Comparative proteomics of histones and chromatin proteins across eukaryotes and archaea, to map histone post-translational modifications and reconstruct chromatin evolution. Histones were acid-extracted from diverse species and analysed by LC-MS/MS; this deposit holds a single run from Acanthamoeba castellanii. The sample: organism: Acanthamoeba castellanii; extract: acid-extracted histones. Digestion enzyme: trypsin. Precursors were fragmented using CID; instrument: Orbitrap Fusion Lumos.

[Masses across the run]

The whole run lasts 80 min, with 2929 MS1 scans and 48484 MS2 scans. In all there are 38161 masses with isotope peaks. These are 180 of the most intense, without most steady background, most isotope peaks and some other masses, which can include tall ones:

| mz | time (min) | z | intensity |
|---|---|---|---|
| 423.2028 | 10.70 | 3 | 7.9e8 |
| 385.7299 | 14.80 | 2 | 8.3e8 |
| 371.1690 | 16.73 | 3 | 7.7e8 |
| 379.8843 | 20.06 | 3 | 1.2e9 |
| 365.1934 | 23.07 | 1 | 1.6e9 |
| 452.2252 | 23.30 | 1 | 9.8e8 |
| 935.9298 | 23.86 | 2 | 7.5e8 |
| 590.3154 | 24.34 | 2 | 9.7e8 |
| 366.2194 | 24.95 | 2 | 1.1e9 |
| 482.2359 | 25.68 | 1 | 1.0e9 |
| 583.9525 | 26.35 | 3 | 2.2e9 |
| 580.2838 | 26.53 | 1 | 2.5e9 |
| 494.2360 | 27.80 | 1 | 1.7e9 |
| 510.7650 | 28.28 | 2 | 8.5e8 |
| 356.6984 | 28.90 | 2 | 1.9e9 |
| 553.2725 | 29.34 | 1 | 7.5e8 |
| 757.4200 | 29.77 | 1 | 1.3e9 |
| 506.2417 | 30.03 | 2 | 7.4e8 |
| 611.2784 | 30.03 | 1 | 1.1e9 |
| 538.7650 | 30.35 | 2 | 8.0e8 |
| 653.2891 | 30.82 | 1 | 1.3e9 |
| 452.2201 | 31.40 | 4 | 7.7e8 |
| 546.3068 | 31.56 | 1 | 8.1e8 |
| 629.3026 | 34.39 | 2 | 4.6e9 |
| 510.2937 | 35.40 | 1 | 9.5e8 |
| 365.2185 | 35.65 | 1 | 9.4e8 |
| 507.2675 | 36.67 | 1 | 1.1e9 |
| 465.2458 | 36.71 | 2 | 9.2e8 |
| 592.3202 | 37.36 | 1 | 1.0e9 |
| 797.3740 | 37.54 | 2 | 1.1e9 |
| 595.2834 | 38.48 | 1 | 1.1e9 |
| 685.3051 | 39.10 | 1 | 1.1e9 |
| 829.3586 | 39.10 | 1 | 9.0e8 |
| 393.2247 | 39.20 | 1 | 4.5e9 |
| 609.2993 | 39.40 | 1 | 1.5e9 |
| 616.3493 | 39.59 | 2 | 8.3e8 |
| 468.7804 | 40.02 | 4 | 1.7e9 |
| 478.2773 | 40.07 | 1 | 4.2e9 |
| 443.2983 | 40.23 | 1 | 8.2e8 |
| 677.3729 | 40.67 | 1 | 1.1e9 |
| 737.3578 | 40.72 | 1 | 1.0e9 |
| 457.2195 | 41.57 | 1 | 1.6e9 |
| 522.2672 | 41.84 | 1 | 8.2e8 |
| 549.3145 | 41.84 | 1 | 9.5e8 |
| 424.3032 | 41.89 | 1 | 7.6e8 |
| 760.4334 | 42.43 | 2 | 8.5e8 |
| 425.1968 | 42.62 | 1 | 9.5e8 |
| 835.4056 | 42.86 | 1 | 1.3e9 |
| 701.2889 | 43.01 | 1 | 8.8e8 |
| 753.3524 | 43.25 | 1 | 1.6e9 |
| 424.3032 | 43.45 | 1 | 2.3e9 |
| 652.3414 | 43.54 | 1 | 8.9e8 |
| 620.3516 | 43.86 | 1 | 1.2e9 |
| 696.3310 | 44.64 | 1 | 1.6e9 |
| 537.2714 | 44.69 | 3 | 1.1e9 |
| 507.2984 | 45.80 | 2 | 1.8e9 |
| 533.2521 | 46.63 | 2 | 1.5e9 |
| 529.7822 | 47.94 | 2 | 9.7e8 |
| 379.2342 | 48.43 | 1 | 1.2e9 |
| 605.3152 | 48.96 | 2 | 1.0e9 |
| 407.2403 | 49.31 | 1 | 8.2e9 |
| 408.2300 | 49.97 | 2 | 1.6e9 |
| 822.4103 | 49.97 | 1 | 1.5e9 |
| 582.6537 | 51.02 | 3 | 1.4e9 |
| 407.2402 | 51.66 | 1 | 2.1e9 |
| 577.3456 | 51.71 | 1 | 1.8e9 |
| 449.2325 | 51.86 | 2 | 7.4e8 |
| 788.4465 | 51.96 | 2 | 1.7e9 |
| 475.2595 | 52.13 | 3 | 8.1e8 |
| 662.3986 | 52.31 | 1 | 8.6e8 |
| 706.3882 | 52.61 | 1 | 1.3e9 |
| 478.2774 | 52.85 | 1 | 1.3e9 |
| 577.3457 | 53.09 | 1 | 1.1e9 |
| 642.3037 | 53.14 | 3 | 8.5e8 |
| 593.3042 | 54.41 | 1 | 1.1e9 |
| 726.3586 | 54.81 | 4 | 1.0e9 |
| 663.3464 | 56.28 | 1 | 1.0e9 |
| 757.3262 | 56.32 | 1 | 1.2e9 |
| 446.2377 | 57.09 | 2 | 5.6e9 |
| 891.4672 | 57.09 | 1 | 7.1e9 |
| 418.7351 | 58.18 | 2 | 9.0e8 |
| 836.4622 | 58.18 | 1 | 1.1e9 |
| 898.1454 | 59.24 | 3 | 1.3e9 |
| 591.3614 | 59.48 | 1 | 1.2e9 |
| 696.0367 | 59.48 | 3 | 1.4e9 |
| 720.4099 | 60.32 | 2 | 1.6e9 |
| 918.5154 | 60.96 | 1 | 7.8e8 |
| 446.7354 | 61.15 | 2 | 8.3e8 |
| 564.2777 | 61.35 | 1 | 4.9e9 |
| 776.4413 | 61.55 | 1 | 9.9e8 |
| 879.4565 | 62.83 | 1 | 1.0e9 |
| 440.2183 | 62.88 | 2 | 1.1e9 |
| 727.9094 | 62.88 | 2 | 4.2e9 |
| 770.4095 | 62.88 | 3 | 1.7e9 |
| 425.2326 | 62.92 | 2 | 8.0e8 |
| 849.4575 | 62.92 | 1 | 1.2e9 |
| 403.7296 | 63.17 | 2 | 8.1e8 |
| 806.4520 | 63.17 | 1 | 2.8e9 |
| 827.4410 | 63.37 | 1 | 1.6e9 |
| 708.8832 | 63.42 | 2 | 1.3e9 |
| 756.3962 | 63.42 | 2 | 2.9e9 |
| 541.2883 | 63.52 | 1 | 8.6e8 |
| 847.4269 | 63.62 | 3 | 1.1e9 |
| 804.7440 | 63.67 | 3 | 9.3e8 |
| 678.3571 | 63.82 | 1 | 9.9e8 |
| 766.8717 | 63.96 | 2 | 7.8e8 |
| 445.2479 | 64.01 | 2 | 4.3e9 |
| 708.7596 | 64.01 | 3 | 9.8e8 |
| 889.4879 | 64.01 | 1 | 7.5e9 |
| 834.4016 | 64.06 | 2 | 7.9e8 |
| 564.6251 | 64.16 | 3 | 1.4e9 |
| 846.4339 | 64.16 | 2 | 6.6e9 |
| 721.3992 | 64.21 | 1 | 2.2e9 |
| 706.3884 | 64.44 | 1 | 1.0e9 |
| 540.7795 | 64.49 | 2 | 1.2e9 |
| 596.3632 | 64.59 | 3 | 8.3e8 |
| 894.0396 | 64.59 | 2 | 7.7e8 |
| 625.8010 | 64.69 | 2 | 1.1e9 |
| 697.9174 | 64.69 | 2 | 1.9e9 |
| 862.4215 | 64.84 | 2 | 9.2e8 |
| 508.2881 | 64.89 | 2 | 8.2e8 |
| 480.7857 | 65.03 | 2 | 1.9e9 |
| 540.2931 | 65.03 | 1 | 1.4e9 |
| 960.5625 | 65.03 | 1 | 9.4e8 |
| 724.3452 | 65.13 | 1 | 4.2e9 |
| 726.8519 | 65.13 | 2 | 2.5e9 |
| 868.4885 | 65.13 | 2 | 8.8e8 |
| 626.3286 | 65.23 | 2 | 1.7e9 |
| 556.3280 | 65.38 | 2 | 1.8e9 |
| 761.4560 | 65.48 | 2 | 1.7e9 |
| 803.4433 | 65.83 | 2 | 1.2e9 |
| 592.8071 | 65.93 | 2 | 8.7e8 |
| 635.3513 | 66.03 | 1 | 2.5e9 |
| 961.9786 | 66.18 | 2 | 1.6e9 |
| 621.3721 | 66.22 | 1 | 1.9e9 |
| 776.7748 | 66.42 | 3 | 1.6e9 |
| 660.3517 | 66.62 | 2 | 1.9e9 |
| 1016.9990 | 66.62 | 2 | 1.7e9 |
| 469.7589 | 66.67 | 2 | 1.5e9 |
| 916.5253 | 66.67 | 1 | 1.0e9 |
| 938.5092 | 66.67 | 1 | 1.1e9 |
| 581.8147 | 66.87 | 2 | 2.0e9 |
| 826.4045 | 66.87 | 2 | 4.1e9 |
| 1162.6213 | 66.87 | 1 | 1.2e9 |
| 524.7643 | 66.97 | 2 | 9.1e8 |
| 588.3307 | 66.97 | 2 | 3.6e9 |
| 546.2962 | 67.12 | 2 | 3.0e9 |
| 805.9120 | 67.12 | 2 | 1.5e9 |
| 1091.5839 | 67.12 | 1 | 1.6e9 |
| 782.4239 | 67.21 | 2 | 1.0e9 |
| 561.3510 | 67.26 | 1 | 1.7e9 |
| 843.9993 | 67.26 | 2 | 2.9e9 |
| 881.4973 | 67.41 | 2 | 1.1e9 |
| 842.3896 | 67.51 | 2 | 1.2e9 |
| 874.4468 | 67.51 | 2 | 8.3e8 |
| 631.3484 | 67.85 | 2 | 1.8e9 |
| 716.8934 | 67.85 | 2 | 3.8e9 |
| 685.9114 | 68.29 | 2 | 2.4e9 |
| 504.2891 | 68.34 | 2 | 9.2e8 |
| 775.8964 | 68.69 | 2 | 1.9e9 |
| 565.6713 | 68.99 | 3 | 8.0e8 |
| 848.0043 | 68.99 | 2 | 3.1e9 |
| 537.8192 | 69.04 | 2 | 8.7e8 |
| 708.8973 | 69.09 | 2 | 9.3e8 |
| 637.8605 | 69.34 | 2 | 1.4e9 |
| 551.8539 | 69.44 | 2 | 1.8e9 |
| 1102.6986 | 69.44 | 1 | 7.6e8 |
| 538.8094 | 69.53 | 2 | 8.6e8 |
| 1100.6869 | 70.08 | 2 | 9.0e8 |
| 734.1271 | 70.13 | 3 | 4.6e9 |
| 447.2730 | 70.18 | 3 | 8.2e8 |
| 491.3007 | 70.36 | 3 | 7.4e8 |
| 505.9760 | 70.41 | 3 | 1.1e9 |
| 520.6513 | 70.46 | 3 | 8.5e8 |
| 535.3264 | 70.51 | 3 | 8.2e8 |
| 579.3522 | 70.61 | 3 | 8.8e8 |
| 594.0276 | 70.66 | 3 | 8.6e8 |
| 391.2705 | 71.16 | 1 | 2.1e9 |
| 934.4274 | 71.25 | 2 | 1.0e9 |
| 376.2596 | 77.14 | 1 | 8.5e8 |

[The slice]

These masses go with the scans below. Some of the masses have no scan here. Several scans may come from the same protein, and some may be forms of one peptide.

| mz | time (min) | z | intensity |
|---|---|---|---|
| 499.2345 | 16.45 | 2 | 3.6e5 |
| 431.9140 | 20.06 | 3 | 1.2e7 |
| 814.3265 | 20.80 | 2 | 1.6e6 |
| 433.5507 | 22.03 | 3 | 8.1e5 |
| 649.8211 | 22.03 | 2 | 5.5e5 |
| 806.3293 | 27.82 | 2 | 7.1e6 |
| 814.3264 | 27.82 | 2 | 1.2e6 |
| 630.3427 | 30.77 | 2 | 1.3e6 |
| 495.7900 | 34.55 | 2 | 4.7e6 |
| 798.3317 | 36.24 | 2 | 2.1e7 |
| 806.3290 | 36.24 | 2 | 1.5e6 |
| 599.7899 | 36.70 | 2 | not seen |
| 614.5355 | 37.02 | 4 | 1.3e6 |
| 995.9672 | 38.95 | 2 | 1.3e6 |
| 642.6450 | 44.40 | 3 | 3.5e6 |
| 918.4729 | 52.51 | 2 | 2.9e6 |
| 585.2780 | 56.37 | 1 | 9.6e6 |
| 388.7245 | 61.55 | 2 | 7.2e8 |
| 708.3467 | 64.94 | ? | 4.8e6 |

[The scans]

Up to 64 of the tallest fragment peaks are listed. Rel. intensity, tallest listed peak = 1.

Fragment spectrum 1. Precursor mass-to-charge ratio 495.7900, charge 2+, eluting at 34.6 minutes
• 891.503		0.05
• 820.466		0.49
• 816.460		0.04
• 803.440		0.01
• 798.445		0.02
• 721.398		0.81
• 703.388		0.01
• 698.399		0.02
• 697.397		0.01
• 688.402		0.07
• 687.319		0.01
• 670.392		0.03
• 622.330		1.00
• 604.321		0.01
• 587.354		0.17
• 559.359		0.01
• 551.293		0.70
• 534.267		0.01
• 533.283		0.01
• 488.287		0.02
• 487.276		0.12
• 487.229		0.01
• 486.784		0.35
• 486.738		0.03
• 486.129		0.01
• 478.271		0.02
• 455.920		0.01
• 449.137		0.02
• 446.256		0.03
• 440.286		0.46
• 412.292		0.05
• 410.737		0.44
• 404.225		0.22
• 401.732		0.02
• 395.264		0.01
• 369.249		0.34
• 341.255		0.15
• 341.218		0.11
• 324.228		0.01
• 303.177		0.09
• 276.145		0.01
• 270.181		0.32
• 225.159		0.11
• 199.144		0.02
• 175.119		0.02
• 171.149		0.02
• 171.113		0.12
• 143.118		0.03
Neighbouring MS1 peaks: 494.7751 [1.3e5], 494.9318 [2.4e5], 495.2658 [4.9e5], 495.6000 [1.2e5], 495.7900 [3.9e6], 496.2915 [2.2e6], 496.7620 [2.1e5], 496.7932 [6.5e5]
Peptide: VAVVAFTQR
Confidence: confident
Source protein: 30S ribosomal protein S3ae (rps3ae, A0A060HH27, Nitrososphaera viennensis)
Fragment matches:
mz,ion
175.119,y1 +R
303.177,y2 +Q
404.225,y3 +T
551.293,y4 +F
622.330,y5 +A
721.398,y6 +V
820.466,y7 +V
410.737,y7++
891.503,y8 +A
446.256,y8++
171.113,b2 +VA
270.181,b3 +V
369.249,b4 +V
440.286,b5 +A
587.354,b6 +F
688.402,b7 +T
816.460,b8 +Q
533.283,y4-H2O
534.267,y4-NH3
604.321,y5-H2O
703.388,y6-H2O
803.440,y7-NH3
401.732,y7-H2O++
670.392,b7-H2O
798.445,b8-H2O
143.118,a2
341.255,a4
412.292,a5
559.359,a6
486.784,precursor-H2O++
487.276,precursor-NH3++
171.149,int VV-CO
199.144,int VV
341.218,int AVVA

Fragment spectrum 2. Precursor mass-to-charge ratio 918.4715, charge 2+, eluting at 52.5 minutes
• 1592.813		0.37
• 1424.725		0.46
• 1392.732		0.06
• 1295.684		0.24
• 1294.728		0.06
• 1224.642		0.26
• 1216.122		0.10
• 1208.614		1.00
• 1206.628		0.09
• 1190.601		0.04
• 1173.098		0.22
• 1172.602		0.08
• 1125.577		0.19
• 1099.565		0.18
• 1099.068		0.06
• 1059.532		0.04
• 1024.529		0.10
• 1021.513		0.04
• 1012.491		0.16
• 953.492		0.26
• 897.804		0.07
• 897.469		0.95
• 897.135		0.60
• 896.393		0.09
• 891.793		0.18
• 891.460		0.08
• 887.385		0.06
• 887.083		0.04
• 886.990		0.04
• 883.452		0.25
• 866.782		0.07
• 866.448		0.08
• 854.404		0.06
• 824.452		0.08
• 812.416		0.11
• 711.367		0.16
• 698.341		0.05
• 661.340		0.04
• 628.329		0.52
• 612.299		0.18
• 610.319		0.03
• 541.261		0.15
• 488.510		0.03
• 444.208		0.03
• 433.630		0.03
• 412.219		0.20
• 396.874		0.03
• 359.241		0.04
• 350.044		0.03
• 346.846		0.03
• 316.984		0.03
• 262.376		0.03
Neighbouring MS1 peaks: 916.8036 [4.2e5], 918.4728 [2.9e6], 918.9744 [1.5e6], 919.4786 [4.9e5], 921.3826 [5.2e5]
Peptide: AVSDAK[Propionyl]PVEATVAEPAPQ
Confidence: fairly confident
Source protein: 30S ribosomal protein S3ae (rps3ae, A0A060HH27, Nitrososphaera viennensis)
Fragment matches:
mz,ion
412.219,y4
541.261,y5 +E
612.299,y6 +A
711.367,y7 +V
812.416,y8 +T
883.452,y9 +A
1012.491,y10 +E
1208.614,y12 +PV
1392.732,y13 +K[Propionyl]
444.208,b5
628.329,b6 +K[Propionyl]
824.452,b8 +PV
953.492,b9 +E
1024.529,b10 +A
1125.577,b11 +T
1224.642,b12 +V
1295.684,b13 +A
1424.725,b14 +E
1592.813,b16 +PA
1190.601,y12-H2O
610.319,b6-H2O
1206.628,b12-H2O

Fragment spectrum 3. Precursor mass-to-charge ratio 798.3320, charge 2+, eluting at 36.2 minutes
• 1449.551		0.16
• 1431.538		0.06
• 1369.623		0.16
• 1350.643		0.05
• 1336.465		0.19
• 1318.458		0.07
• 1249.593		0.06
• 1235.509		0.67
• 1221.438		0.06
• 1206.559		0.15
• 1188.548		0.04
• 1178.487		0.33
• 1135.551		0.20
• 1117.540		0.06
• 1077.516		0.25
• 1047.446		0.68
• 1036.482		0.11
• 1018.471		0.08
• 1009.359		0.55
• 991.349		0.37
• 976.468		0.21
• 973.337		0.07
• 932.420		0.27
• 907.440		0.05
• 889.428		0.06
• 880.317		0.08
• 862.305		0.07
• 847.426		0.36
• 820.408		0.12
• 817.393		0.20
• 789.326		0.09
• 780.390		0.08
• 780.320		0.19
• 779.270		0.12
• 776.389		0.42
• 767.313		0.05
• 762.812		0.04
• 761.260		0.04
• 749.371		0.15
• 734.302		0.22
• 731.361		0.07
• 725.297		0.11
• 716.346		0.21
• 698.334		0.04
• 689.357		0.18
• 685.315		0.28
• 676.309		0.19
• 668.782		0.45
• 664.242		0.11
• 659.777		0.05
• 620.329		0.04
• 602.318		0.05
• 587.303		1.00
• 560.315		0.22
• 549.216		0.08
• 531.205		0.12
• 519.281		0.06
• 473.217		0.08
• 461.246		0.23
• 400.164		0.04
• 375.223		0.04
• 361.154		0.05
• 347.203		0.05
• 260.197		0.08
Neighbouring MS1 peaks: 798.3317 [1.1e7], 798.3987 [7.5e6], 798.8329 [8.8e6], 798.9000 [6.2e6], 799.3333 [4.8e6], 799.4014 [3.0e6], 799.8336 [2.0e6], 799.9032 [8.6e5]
Peptide: AGMTGMDDTEPDDIK
Confidence: confident
Source protein: Uncharacterized protein (NVIE_027300, A0A060HVE3, Nitrososphaera viennensis)
Fragment matches:
mz,ion
260.197,y2 +IK
375.223,y3 +D
587.303,y5 +PD
716.346,y6 +E
817.393,y7 +T
932.420,y8 +D
1047.446,y9 +D
1178.487,y10 +M
1235.509,y11 +G
668.782,y12++ +T
734.302,y13++ +M
762.812,y14++ +G
361.154,b4
549.216,b6 +GM
664.242,b7 +D
779.270,b8 +D
880.317,b9 +T
1009.359,b10 +E
1221.438,b12 +PD
1336.465,b13 +D
1449.551,b14 +I
698.334,y6-H2O
659.777,y12-H2O++
725.297,y13-H2O++
400.164,b5-H2O
531.205,b6-H2O
761.260,b8-H2O
862.305,b9-H2O
991.349,b10-H2O
1318.458,b13-H2O
1431.538,b14-H2O
789.326,precursor-H2O++

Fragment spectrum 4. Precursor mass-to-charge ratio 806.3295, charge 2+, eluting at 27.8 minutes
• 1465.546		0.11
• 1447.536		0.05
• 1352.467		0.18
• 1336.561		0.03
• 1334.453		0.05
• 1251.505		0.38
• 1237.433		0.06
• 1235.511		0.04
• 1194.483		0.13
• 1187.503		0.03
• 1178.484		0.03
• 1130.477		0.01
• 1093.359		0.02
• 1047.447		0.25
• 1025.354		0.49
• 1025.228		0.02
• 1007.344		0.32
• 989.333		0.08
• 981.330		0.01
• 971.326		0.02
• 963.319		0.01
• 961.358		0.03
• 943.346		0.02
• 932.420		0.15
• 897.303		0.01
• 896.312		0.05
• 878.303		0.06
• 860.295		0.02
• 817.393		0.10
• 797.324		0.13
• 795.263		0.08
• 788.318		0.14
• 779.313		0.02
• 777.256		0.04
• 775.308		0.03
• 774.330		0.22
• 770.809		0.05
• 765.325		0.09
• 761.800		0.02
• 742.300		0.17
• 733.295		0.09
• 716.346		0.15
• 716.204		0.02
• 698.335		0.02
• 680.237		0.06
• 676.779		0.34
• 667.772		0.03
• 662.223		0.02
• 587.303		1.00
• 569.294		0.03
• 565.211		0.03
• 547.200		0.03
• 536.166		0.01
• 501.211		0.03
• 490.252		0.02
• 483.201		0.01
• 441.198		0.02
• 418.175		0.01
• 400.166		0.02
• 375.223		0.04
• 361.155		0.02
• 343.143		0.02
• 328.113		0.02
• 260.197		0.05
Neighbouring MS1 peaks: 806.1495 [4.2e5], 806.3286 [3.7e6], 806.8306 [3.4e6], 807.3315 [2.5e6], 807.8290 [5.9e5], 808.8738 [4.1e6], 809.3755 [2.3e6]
Against scan 3, the neutral mass is about 16.00 Da heavier. Shared peaks include scan 3's b4, y2, y3, y5, y6, y7, y8 and y9. Shifted by that mass: scan 3's b6 to 565.211, b7 to 680.237, b8 to 795.263, b9 to 896.312, b10 to 1025.354.
Peptide: AGMTGM[Oxidation]DDTEPDDIK
Confidence: confident
Source protein: Uncharacterized protein (NVIE_027300, A0A060HVE3, Nitrososphaera viennensis)
Fragment matches:
mz,ion
260.197,y2 +IK
375.223,y3 +D
490.252,y4 +D
587.303,y5 +P
716.346,y6 +E
817.393,y7 +T
932.420,y8 +D
1047.447,y9 +D
1194.483,y10 +M[Oxidation]
1251.505,y11 +G
676.779,y12++ +T
742.300,y13++ +M
770.809,y14++ +G
361.155,b4
418.175,b5 +G
565.211,b6 +M[Oxidation]
680.237,b7 +D
795.263,b8 +D
896.312,b9 +T
1025.354,b10 +E
1237.433,b12 +PD
1352.467,b13 +D
1465.546,b14 +I
569.294,y5-H2O
698.335,y6-H2O
1130.477,y10-CH4SO
1187.503,y11-CH4SO
667.772,y12-H2O++
733.295,y13-H2O++
761.800,y14-H2O++
343.143,b4-H2O
400.166,b5-H2O
501.211,b6-CH4SO
547.200,b6-H2O
662.223,b7-H2O
777.256,b8-H2O
878.303,b9-H2O
961.358,b10-CH4SO
1007.344,b10-H2O
1334.453,b13-H2O
1447.536,b14-H2O
774.330,precursor-CH4SO++
797.324,precursor-H2O++
328.113,int PDD
441.198,int PDDI

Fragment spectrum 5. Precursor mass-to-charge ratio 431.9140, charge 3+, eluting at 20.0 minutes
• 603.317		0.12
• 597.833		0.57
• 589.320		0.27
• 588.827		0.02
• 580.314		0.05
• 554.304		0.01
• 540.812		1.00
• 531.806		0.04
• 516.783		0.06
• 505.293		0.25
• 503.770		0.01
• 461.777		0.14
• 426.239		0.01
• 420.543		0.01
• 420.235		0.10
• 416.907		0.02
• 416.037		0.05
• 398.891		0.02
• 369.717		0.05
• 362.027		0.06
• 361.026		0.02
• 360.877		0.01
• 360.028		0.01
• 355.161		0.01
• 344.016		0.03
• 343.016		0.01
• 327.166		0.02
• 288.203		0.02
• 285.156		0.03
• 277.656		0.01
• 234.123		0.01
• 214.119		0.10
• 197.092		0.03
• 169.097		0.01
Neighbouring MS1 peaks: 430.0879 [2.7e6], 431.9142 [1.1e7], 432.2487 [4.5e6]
Peptide: VNASK[Propionyl]K[Propionyl]HEIR
Confidence: fairly confident
Source protein: 30S ribosomal protein S3ae (rps3ae, A0A060HH27, Nitrososphaera viennensis)
Fragment matches:
mz,ion
288.203,y2 +IR
554.304,y4 +HE
277.656,y4++
369.717,y5++ +K[Propionyl]
461.777,y6++ +K[Propionyl]
505.293,y7++ +S
540.812,y8++ +A
360.877,y8+++
597.833,y9++ +N
398.891,y9+++
214.119,b2 +VN
285.156,b3 +A
503.770,b8++
531.806,y8-H2O++
588.827,y9-H2O++
589.320,y9-NH3++
197.092,b2-NH3
355.161,b4-NH3
426.239,precursor-NH3+++

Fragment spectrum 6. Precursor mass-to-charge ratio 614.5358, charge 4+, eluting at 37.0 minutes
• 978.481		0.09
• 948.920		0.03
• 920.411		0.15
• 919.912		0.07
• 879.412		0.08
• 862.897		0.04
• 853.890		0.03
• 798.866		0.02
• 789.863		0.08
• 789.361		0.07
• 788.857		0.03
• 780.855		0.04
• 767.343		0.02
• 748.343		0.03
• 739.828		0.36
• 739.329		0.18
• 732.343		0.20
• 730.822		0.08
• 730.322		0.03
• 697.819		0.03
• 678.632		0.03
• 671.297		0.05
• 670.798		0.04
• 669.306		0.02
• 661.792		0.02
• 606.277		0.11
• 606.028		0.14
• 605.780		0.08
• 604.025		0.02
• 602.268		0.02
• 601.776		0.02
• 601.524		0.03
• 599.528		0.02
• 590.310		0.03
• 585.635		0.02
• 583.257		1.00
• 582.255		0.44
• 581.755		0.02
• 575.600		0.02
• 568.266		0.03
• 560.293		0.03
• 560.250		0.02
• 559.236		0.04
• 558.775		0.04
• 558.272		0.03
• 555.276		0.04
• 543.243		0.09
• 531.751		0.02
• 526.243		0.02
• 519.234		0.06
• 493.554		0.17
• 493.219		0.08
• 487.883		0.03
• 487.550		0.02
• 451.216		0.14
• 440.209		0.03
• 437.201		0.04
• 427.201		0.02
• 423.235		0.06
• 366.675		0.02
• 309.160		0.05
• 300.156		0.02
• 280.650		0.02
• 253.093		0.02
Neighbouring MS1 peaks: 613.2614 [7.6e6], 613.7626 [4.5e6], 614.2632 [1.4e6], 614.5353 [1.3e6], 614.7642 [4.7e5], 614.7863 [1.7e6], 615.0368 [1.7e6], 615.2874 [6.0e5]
Peptide: RGSSMVNFVHDYTTQDGHTFR
Confidence: fairly confident
Source protein: 30S ribosomal protein S3ae (rps3ae, A0A060HH27, Nitrososphaera viennensis)
Fragment matches:
mz,ion
423.235,y3 +TFR
560.293,y4 +H
280.650,y4++
309.160,y5++ +G
531.751,y9++
670.798,y11++ +DY
739.329,y12++ +H
493.219,y12+++
788.857,y13++ +V
526.243,y13+++
519.234,b5
732.343,b7 +VN
366.675,b7++
879.412,b8 +F
440.209,b8++
978.481,b9 +V
558.272,b10++ +H
919.912,b16++
300.156,y5-H2O++
661.792,y11-H2O++
730.322,y12-H2O++
789.361,b14-H2O++
853.890,b15-NH3++
558.775,b10++ isotope
671.297,y11++ isotope
789.863,b14-H2O++ isotope

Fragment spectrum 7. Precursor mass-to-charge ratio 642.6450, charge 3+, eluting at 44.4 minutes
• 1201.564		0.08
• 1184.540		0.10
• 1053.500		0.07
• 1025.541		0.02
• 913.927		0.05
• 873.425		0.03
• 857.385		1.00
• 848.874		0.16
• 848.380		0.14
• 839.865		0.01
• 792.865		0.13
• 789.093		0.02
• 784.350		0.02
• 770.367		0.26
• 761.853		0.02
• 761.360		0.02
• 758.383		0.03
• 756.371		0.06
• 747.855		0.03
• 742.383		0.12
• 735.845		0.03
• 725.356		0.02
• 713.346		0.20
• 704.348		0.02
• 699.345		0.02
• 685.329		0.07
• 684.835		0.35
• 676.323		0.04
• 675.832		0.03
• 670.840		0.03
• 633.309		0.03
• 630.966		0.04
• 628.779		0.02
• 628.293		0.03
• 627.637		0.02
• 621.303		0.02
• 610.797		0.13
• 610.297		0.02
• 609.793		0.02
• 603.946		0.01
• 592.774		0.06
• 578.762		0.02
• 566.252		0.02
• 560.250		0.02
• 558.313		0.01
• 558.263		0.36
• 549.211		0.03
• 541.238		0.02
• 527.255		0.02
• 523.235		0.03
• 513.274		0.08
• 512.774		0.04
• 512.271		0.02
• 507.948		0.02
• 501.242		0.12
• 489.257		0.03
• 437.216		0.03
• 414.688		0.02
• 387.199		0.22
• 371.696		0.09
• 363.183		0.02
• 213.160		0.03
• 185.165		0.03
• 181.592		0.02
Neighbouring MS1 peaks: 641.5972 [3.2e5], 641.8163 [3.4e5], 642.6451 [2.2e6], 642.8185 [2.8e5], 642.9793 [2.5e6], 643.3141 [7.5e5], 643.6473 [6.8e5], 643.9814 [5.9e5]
Peptide: VIENTLHDMMK[Propionyl]GNPDR
Confidence: fairly confident
Source protein: 30S ribosomal protein S3ae (rps3ae, A0A060HH27, Nitrososphaera viennensis)
Fragment matches:
mz,ion
387.199,y3 +PDR
501.242,y4 +N
558.263,y5 +G
742.383,y6 +K[Propionyl]
371.696,y6++
873.425,y7 +M
437.216,y7++
560.250,y9++ +DM
628.779,y10++ +H
735.845,y12++ +TL
792.865,y13++ +N
857.385,y14++ +E
913.927,y15++ +I
213.160,b2 +VI
1053.500,b9
527.255,b9++
1184.540,b10 +M
592.774,b10++
684.835,b11++ +K[Propionyl]
713.346,b12++ +G
770.367,b13++ +N
541.238,y5-NH3
725.356,y6-NH3
363.183,y6-NH3++
784.350,y13-NH3++
848.380,y14-H2O++
848.874,y14-NH3++
675.832,b11-H2O++
676.323,b11-NH3++
704.348,b12-H2O++
761.360,b13-H2O++
761.853,b13-NH3++
185.165,a2

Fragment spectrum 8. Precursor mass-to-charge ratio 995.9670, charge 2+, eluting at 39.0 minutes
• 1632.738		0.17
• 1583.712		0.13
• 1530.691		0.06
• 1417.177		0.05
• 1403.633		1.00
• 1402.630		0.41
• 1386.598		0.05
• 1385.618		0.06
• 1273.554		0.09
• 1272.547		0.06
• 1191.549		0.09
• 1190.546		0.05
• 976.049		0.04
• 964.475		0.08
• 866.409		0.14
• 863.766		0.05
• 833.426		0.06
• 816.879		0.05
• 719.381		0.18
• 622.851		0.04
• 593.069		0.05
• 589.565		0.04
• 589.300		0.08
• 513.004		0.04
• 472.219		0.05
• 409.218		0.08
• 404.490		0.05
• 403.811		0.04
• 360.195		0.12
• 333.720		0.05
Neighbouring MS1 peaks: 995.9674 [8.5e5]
Peptide: M[Oxidation]IVTQPDGGNENPNVSFR
Confidence: fairly confident
Source protein: Uncharacterized protein (NVIE_011380, A0A060HFH9, Nitrososphaera viennensis)
Fragment matches:
mz,ion
409.218,y3 +SFR
719.381,y6 +PNV
833.426,y7 +N
1190.546,y11
1402.630,y13 +PD
1530.691,y14 +Q
360.195,b3 +M[Oxidation]IV
589.300,b5 +TQ
1272.547,b12
1385.618,y13-NH3

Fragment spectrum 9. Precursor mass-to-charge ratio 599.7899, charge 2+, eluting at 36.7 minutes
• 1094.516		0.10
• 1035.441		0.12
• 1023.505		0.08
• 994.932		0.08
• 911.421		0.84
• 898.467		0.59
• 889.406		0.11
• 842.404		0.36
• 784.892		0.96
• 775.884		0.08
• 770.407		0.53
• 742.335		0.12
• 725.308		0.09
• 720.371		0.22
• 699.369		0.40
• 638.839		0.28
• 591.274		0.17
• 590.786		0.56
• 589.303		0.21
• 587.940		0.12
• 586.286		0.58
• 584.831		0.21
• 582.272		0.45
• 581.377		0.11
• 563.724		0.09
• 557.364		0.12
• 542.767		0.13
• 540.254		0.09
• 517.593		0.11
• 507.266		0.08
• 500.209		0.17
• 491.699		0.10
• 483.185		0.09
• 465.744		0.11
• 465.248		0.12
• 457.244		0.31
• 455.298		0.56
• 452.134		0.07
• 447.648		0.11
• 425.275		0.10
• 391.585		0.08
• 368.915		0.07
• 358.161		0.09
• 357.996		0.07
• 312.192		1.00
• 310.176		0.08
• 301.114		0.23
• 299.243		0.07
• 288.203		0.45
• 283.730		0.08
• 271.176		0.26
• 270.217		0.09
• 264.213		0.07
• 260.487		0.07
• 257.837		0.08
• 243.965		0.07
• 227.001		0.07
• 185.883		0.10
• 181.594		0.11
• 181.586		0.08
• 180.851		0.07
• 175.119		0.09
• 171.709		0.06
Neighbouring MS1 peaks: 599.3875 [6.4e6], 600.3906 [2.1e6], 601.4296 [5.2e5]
Peptide: NGEQAIEFYK
Confidence: confident
Source protein: Putative glyoxalase/bleomycin resistance protein/dioxygenase (NVIE_025150, A0A060HJQ9, Nitrososphaera viennensis)
Fragment matches:
mz,ion
310.176,y2 +YK
457.244,y3 +F
586.286,y4 +E
699.369,y5 +I
770.407,y6 +A
898.467,y7 +Q
542.767,y9++ +GE
301.114,b3 +NGE
500.209,b5 +QA
742.335,b7 +IE
889.406,b8 +F
483.185,b5-NH3
725.308,b7-NH3
1035.441,b9-NH3
590.786,precursor-H2O++
591.274,precursor-NH3++

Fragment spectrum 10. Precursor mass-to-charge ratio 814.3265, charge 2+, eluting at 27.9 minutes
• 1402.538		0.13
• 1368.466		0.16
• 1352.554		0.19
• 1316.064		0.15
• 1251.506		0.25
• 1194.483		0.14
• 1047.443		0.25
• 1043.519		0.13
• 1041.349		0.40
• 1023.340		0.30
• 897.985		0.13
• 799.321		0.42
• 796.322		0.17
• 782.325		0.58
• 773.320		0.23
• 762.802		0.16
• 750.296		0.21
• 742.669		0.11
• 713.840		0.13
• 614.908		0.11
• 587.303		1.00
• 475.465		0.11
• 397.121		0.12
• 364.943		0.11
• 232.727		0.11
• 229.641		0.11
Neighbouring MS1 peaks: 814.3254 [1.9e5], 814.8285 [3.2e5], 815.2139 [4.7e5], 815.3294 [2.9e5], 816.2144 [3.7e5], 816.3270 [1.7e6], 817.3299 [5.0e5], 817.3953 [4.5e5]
Compared with scan 4, this peptide measures about 15.99 Da heavier. Recurring here: scan 4's y5, y9, y10 and y11. Shifted by that mass, divided by the ion's charge: scan 4's b10 to 1041.349, b13 to 1368.466, y13++ to 750.296.
Peptide: AGM[Oxidation]TGM[Oxidation]DDTEPDDIK
Confidence: confident
Source protein: Uncharacterized protein (NVIE_027300, A0A060HVE3, Nitrososphaera viennensis)
Fragment matches:
mz,ion
587.303,y5
1047.443,y9
1194.483,y10 +M[Oxidation]
1251.506,y11 +G
1352.554,y12 +T
750.296,y13++ +M[Oxidation]
1041.349,b10
1368.466,b13 +PDD
1023.340,b10-H2O
782.325,precursor-CH4SO++

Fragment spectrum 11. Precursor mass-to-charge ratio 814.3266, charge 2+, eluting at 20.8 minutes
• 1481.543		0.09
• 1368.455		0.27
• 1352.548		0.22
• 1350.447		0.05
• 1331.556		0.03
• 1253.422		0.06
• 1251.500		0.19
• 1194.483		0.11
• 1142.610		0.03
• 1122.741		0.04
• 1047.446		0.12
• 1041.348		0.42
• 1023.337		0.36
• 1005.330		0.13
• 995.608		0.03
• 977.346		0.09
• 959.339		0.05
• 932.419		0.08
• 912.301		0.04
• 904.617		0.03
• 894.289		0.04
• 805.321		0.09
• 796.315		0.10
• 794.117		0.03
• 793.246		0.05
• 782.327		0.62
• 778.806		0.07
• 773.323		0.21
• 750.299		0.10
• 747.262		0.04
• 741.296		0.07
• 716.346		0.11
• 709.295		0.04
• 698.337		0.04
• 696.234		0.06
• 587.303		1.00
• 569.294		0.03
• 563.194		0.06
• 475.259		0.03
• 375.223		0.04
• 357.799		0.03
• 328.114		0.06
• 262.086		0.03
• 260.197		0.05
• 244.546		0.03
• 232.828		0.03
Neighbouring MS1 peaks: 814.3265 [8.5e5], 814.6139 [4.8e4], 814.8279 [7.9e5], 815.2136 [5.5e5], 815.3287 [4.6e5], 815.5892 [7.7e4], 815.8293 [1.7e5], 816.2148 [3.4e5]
The same precursor as scan 10, but 7 min earlier. Recurring here: scan 10's b10, b13, y5, y9, y10, y11, y12 and y13++.
Peptide: AGM[Oxidation]TGM[Oxidation]DDTEPDDIK
Confidence: confident
Source protein: Uncharacterized protein (NVIE_027300, A0A060HVE3, Nitrososphaera viennensis)
Fragment matches:
mz,ion
260.197,y2 +IK
375.223,y3 +D
587.303,y5 +PD
716.346,y6 +E
932.419,y8 +DT
1047.446,y9 +D
1194.483,y10 +M[Oxidation]
1251.500,y11 +G
1352.548,y12 +T
750.299,y13++ +M[Oxidation]
778.806,y14++ +G
696.234,b7
912.301,b9 +DT
1041.348,b10 +E
1253.422,b12 +PD
1368.455,b13 +D
1481.543,b14 +I
569.294,y5-H2O
698.337,y6-H2O
741.296,y13-H2O++
563.194,b6-H2O
747.262,b8-CH4SO
793.246,b8-H2O
894.289,b9-H2O
977.346,b10-CH4SO
1023.337,b10-H2O
1350.447,b13-H2O
782.327,precursor-CH4SO++
805.321,precursor-H2O++
328.114,int PDD

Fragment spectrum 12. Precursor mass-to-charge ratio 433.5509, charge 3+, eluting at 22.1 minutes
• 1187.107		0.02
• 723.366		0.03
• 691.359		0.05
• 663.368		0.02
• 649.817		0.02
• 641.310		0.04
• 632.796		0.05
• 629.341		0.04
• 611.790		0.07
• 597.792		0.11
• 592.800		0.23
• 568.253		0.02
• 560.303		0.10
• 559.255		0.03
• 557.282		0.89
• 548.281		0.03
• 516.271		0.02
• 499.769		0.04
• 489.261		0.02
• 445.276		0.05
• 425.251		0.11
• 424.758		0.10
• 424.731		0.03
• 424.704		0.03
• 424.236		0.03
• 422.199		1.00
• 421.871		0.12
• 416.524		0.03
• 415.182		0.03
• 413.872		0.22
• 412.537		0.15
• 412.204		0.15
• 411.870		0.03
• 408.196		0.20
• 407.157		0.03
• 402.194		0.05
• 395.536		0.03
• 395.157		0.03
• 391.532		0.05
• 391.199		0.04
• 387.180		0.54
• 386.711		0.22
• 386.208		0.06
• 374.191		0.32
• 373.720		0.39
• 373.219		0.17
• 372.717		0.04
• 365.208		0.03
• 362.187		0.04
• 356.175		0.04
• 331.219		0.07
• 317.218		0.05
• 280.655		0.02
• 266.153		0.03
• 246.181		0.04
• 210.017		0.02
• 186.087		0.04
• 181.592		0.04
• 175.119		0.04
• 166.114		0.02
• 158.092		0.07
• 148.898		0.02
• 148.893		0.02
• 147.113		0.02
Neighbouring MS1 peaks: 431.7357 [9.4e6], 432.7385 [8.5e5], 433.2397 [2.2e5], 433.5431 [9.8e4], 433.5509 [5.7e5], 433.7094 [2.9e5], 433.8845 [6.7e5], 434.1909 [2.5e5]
Peptide: NADKFYDQAVK
Confidence: confident
Source protein: Putative glyoxalase/bleomycin resistance protein/dioxygenase (NVIE_025150, A0A060HJQ9, Nitrososphaera viennensis)
Fragment matches:
mz,ion
147.113,y1 +K
246.181,y2 +V
317.218,y3 +A
445.276,y4 +Q
560.303,y5 +D
280.655,y5++
723.366,y6 +Y
362.187,y6++
499.769,y8++ +KF
557.282,y9++ +D
592.800,y10++ +A
395.536,y10+++
186.087,b2 +NA
548.281,y9-H2O++
559.255,b5-NH3
568.253,b10-NH3++
158.092,a2
649.817,precursor++
391.199,int DKF
407.157,int YDQ

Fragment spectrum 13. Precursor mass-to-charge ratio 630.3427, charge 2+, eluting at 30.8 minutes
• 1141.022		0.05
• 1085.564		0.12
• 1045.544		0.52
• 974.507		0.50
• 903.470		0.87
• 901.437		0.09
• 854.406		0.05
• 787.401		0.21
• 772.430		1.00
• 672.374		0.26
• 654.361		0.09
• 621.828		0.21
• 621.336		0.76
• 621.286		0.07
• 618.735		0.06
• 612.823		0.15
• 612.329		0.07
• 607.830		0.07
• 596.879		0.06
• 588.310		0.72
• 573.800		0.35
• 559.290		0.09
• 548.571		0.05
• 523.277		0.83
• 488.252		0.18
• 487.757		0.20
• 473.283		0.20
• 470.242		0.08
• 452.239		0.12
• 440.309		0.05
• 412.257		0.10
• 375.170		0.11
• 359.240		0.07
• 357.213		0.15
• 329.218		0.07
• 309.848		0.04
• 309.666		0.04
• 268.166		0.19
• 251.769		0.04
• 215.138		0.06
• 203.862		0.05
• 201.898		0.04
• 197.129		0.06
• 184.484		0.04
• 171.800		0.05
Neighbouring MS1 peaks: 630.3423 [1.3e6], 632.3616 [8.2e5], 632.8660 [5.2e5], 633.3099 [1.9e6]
Peptide: ITAAMK[Propionyl]DNK[Propionyl]R
Confidence: fairly confident
Source protein: Uncharacterized protein (NVIE_011380, A0A060HFH9, Nitrososphaera viennensis)
Fragment matches:
mz,ion
359.240,y2 +K[Propionyl]R
473.283,y3 +N
588.310,y4 +D
772.430,y5 +K[Propionyl]
903.470,y6 +M
452.239,y6++
974.507,y7 +A
487.757,y7++
1045.544,y8 +A
523.277,y8++
573.800,y9++ +T
215.138,b2 +IT
357.213,b4 +AA
488.252,b5 +M
672.374,b6 +K[Propionyl]
787.401,b7 +D
901.437,b8 +N
1085.564,b9 +K[Propionyl]
197.129,b2-H2O
268.166,b3-H2O
470.242,b5-H2O
654.361,b6-H2O
329.218,a4
621.336,precursor-H2O++
621.828,precursor-NH3++
375.170,int TAAM

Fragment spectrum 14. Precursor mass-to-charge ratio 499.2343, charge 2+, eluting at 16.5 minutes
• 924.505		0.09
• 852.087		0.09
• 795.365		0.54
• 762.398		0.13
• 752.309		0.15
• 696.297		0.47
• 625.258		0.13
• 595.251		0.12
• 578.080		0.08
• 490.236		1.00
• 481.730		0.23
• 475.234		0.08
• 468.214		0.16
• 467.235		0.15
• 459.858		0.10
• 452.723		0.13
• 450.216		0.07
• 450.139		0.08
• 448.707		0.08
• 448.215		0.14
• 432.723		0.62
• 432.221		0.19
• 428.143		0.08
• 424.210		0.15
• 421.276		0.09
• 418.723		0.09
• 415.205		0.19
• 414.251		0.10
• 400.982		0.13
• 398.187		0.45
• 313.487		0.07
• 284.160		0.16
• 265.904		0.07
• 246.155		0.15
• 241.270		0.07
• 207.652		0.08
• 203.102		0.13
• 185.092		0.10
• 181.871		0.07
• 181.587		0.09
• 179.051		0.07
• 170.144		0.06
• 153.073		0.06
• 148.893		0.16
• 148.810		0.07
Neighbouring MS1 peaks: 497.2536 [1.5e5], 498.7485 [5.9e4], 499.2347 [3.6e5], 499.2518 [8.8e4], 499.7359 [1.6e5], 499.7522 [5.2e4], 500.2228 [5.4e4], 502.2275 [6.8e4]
Peptide: TTVTM[Oxidation]SDAR
Confidence: confident
Source protein: Uncharacterized protein (NVIE_021440, A0A060HSI9, Nitrososphaera viennensis)
Fragment matches:
mz,ion
246.155,y2 +AR
448.215,y4 +SD
595.251,y5 +M[Oxidation]
696.297,y6 +T
795.365,y7 +V
398.187,y7++
448.707,y8++ +T
203.102,b2 +TT
752.309,b7
185.092,b2-H2O
284.160,b3-H2O
467.235,precursor-CH4SO++

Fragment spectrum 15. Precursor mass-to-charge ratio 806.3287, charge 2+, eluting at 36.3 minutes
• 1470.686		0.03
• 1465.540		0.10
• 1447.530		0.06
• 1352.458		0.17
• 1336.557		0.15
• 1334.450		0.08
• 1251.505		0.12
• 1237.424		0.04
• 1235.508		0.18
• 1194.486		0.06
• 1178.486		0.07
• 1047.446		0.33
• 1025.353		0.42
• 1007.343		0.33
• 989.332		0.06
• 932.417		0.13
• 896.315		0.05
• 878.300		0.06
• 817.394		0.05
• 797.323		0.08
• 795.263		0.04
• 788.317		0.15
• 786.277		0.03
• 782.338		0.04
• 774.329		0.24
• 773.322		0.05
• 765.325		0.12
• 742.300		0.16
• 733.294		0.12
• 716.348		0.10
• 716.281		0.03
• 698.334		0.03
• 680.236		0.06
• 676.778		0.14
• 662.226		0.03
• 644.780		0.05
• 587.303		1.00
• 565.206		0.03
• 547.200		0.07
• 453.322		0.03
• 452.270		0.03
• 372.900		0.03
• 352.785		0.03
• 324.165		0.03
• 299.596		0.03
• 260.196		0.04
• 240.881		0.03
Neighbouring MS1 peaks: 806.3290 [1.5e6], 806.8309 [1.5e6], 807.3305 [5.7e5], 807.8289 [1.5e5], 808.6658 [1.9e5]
Same precursor as scan 4, but 8 min later. A modification may sit on another residue here, which would move the fragments between the two sites. Shared peaks include that scan's b14, y2, y5, y6, y7, y8, y9 and y13++.
Peptide: AGM[Oxidation]TGMDDTEPDDIK
Confidence: fairly confident
Source protein: Uncharacterized protein (NVIE_027300, A0A060HVE3, Nitrososphaera viennensis)
Fragment matches:
mz,ion
260.196,y2 +IK
587.303,y5 +PDD
716.348,y6 +E
817.394,y7 +T
932.417,y8 +D
1047.446,y9 +D
1178.486,y10 +M
1235.508,y11 +G
1336.557,y12 +T
742.300,y13++ +M[Oxidation]
565.206,b6
680.236,b7 +D
795.263,b8 +D
896.315,b9 +T
1025.353,b10 +E
1237.424,b12 +PD
1352.458,b13 +D
1465.540,b14 +I
698.334,y6-H2O
733.294,y13-H2O++
547.200,b6-H2O
662.226,b7-H2O
878.300,b9-H2O
1007.343,b10-H2O
1334.450,b13-H2O
1447.530,b14-H2O
774.329,precursor-CH4SO++
797.323,precursor-H2O++

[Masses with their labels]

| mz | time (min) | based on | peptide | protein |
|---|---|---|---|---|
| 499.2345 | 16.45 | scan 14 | TTVTM[Oxidation]SDAR | Uncharacterized protein (A0A060HSI9) |
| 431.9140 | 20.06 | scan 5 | VNASK[Propionyl]K[Propionyl]HEIR | rps3ae |
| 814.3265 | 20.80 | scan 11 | AGM[Oxidation]TGM[Oxidation]DDTEPDDIK | Uncharacterized protein (A0A060HVE3) |
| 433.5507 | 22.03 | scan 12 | NADKFYDQAVK | Putative glyoxalase/bleomycin resistance protein/dioxygenase (A0A060HJQ9) |
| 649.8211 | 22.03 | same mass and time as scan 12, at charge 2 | NADKFYDQAVK | Putative glyoxalase/bleomycin resistance protein/dioxygenase (A0A060HJQ9) |
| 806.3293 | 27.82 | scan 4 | AGMTGM[Oxidation]DDTEPDDIK | Uncharacterized protein (A0A060HVE3) |
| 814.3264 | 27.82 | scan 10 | AGM[Oxidation]TGM[Oxidation]DDTEPDDIK | Uncharacterized protein (A0A060HVE3) |
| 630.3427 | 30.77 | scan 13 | ITAAMK[Propionyl]DNK[Propionyl]R | Uncharacterized protein (A0A060HFH9) |
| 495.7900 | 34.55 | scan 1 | VAVVAFTQR | rps3ae |
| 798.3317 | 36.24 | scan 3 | AGMTGMDDTEPDDIK | Uncharacterized protein (A0A060HVE3) |
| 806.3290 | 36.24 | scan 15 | AGM[Oxidation]TGMDDTEPDDIK | Uncharacterized protein (A0A060HVE3) |
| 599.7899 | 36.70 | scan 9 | NGEQAIEFYK | Putative glyoxalase/bleomycin resistance protein/dioxygenase (A0A060HJQ9) |
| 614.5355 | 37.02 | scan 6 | RGSSMVNFVHDYTTQDGHTFR | rps3ae |
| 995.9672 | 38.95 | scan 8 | M[Oxidation]IVTQPDGGNENPNVSFR | Uncharacterized protein (A0A060HFH9) |
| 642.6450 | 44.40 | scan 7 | VIENTLHDMMK[Propionyl]GNPDR | rps3ae |
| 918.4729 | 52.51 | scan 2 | AVSDAK[Propionyl]PVEATVAEPAPQ | rps3ae |
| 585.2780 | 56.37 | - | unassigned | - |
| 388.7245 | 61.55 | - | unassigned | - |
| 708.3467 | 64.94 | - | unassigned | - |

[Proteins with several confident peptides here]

- Scans 1, 2, 5, 6 and 7: 5 peptides of 30S ribosomal protein S3ae (rps3ae, A0A060HH27, Nitrososphaera viennensis). These scans cover residues 50-65, 106-135, 137-146 and 217-234 of its 234 residues.
- Scans 8 and 13: 2 peptides of Uncharacterized protein (NVIE_011380, A0A060HFH9, Nitrososphaera viennensis). These scans cover residues 48-57 and 84-101 of its 192 residues.
- Scans 9 and 12: 2 peptides of Putative glyoxalase/bleomycin resistance protein/dioxygenase (NVIE_025150, A0A060HJQ9, Nitrososphaera viennensis). These scans cover residues 25-34 and 95-105 of its 163 residues.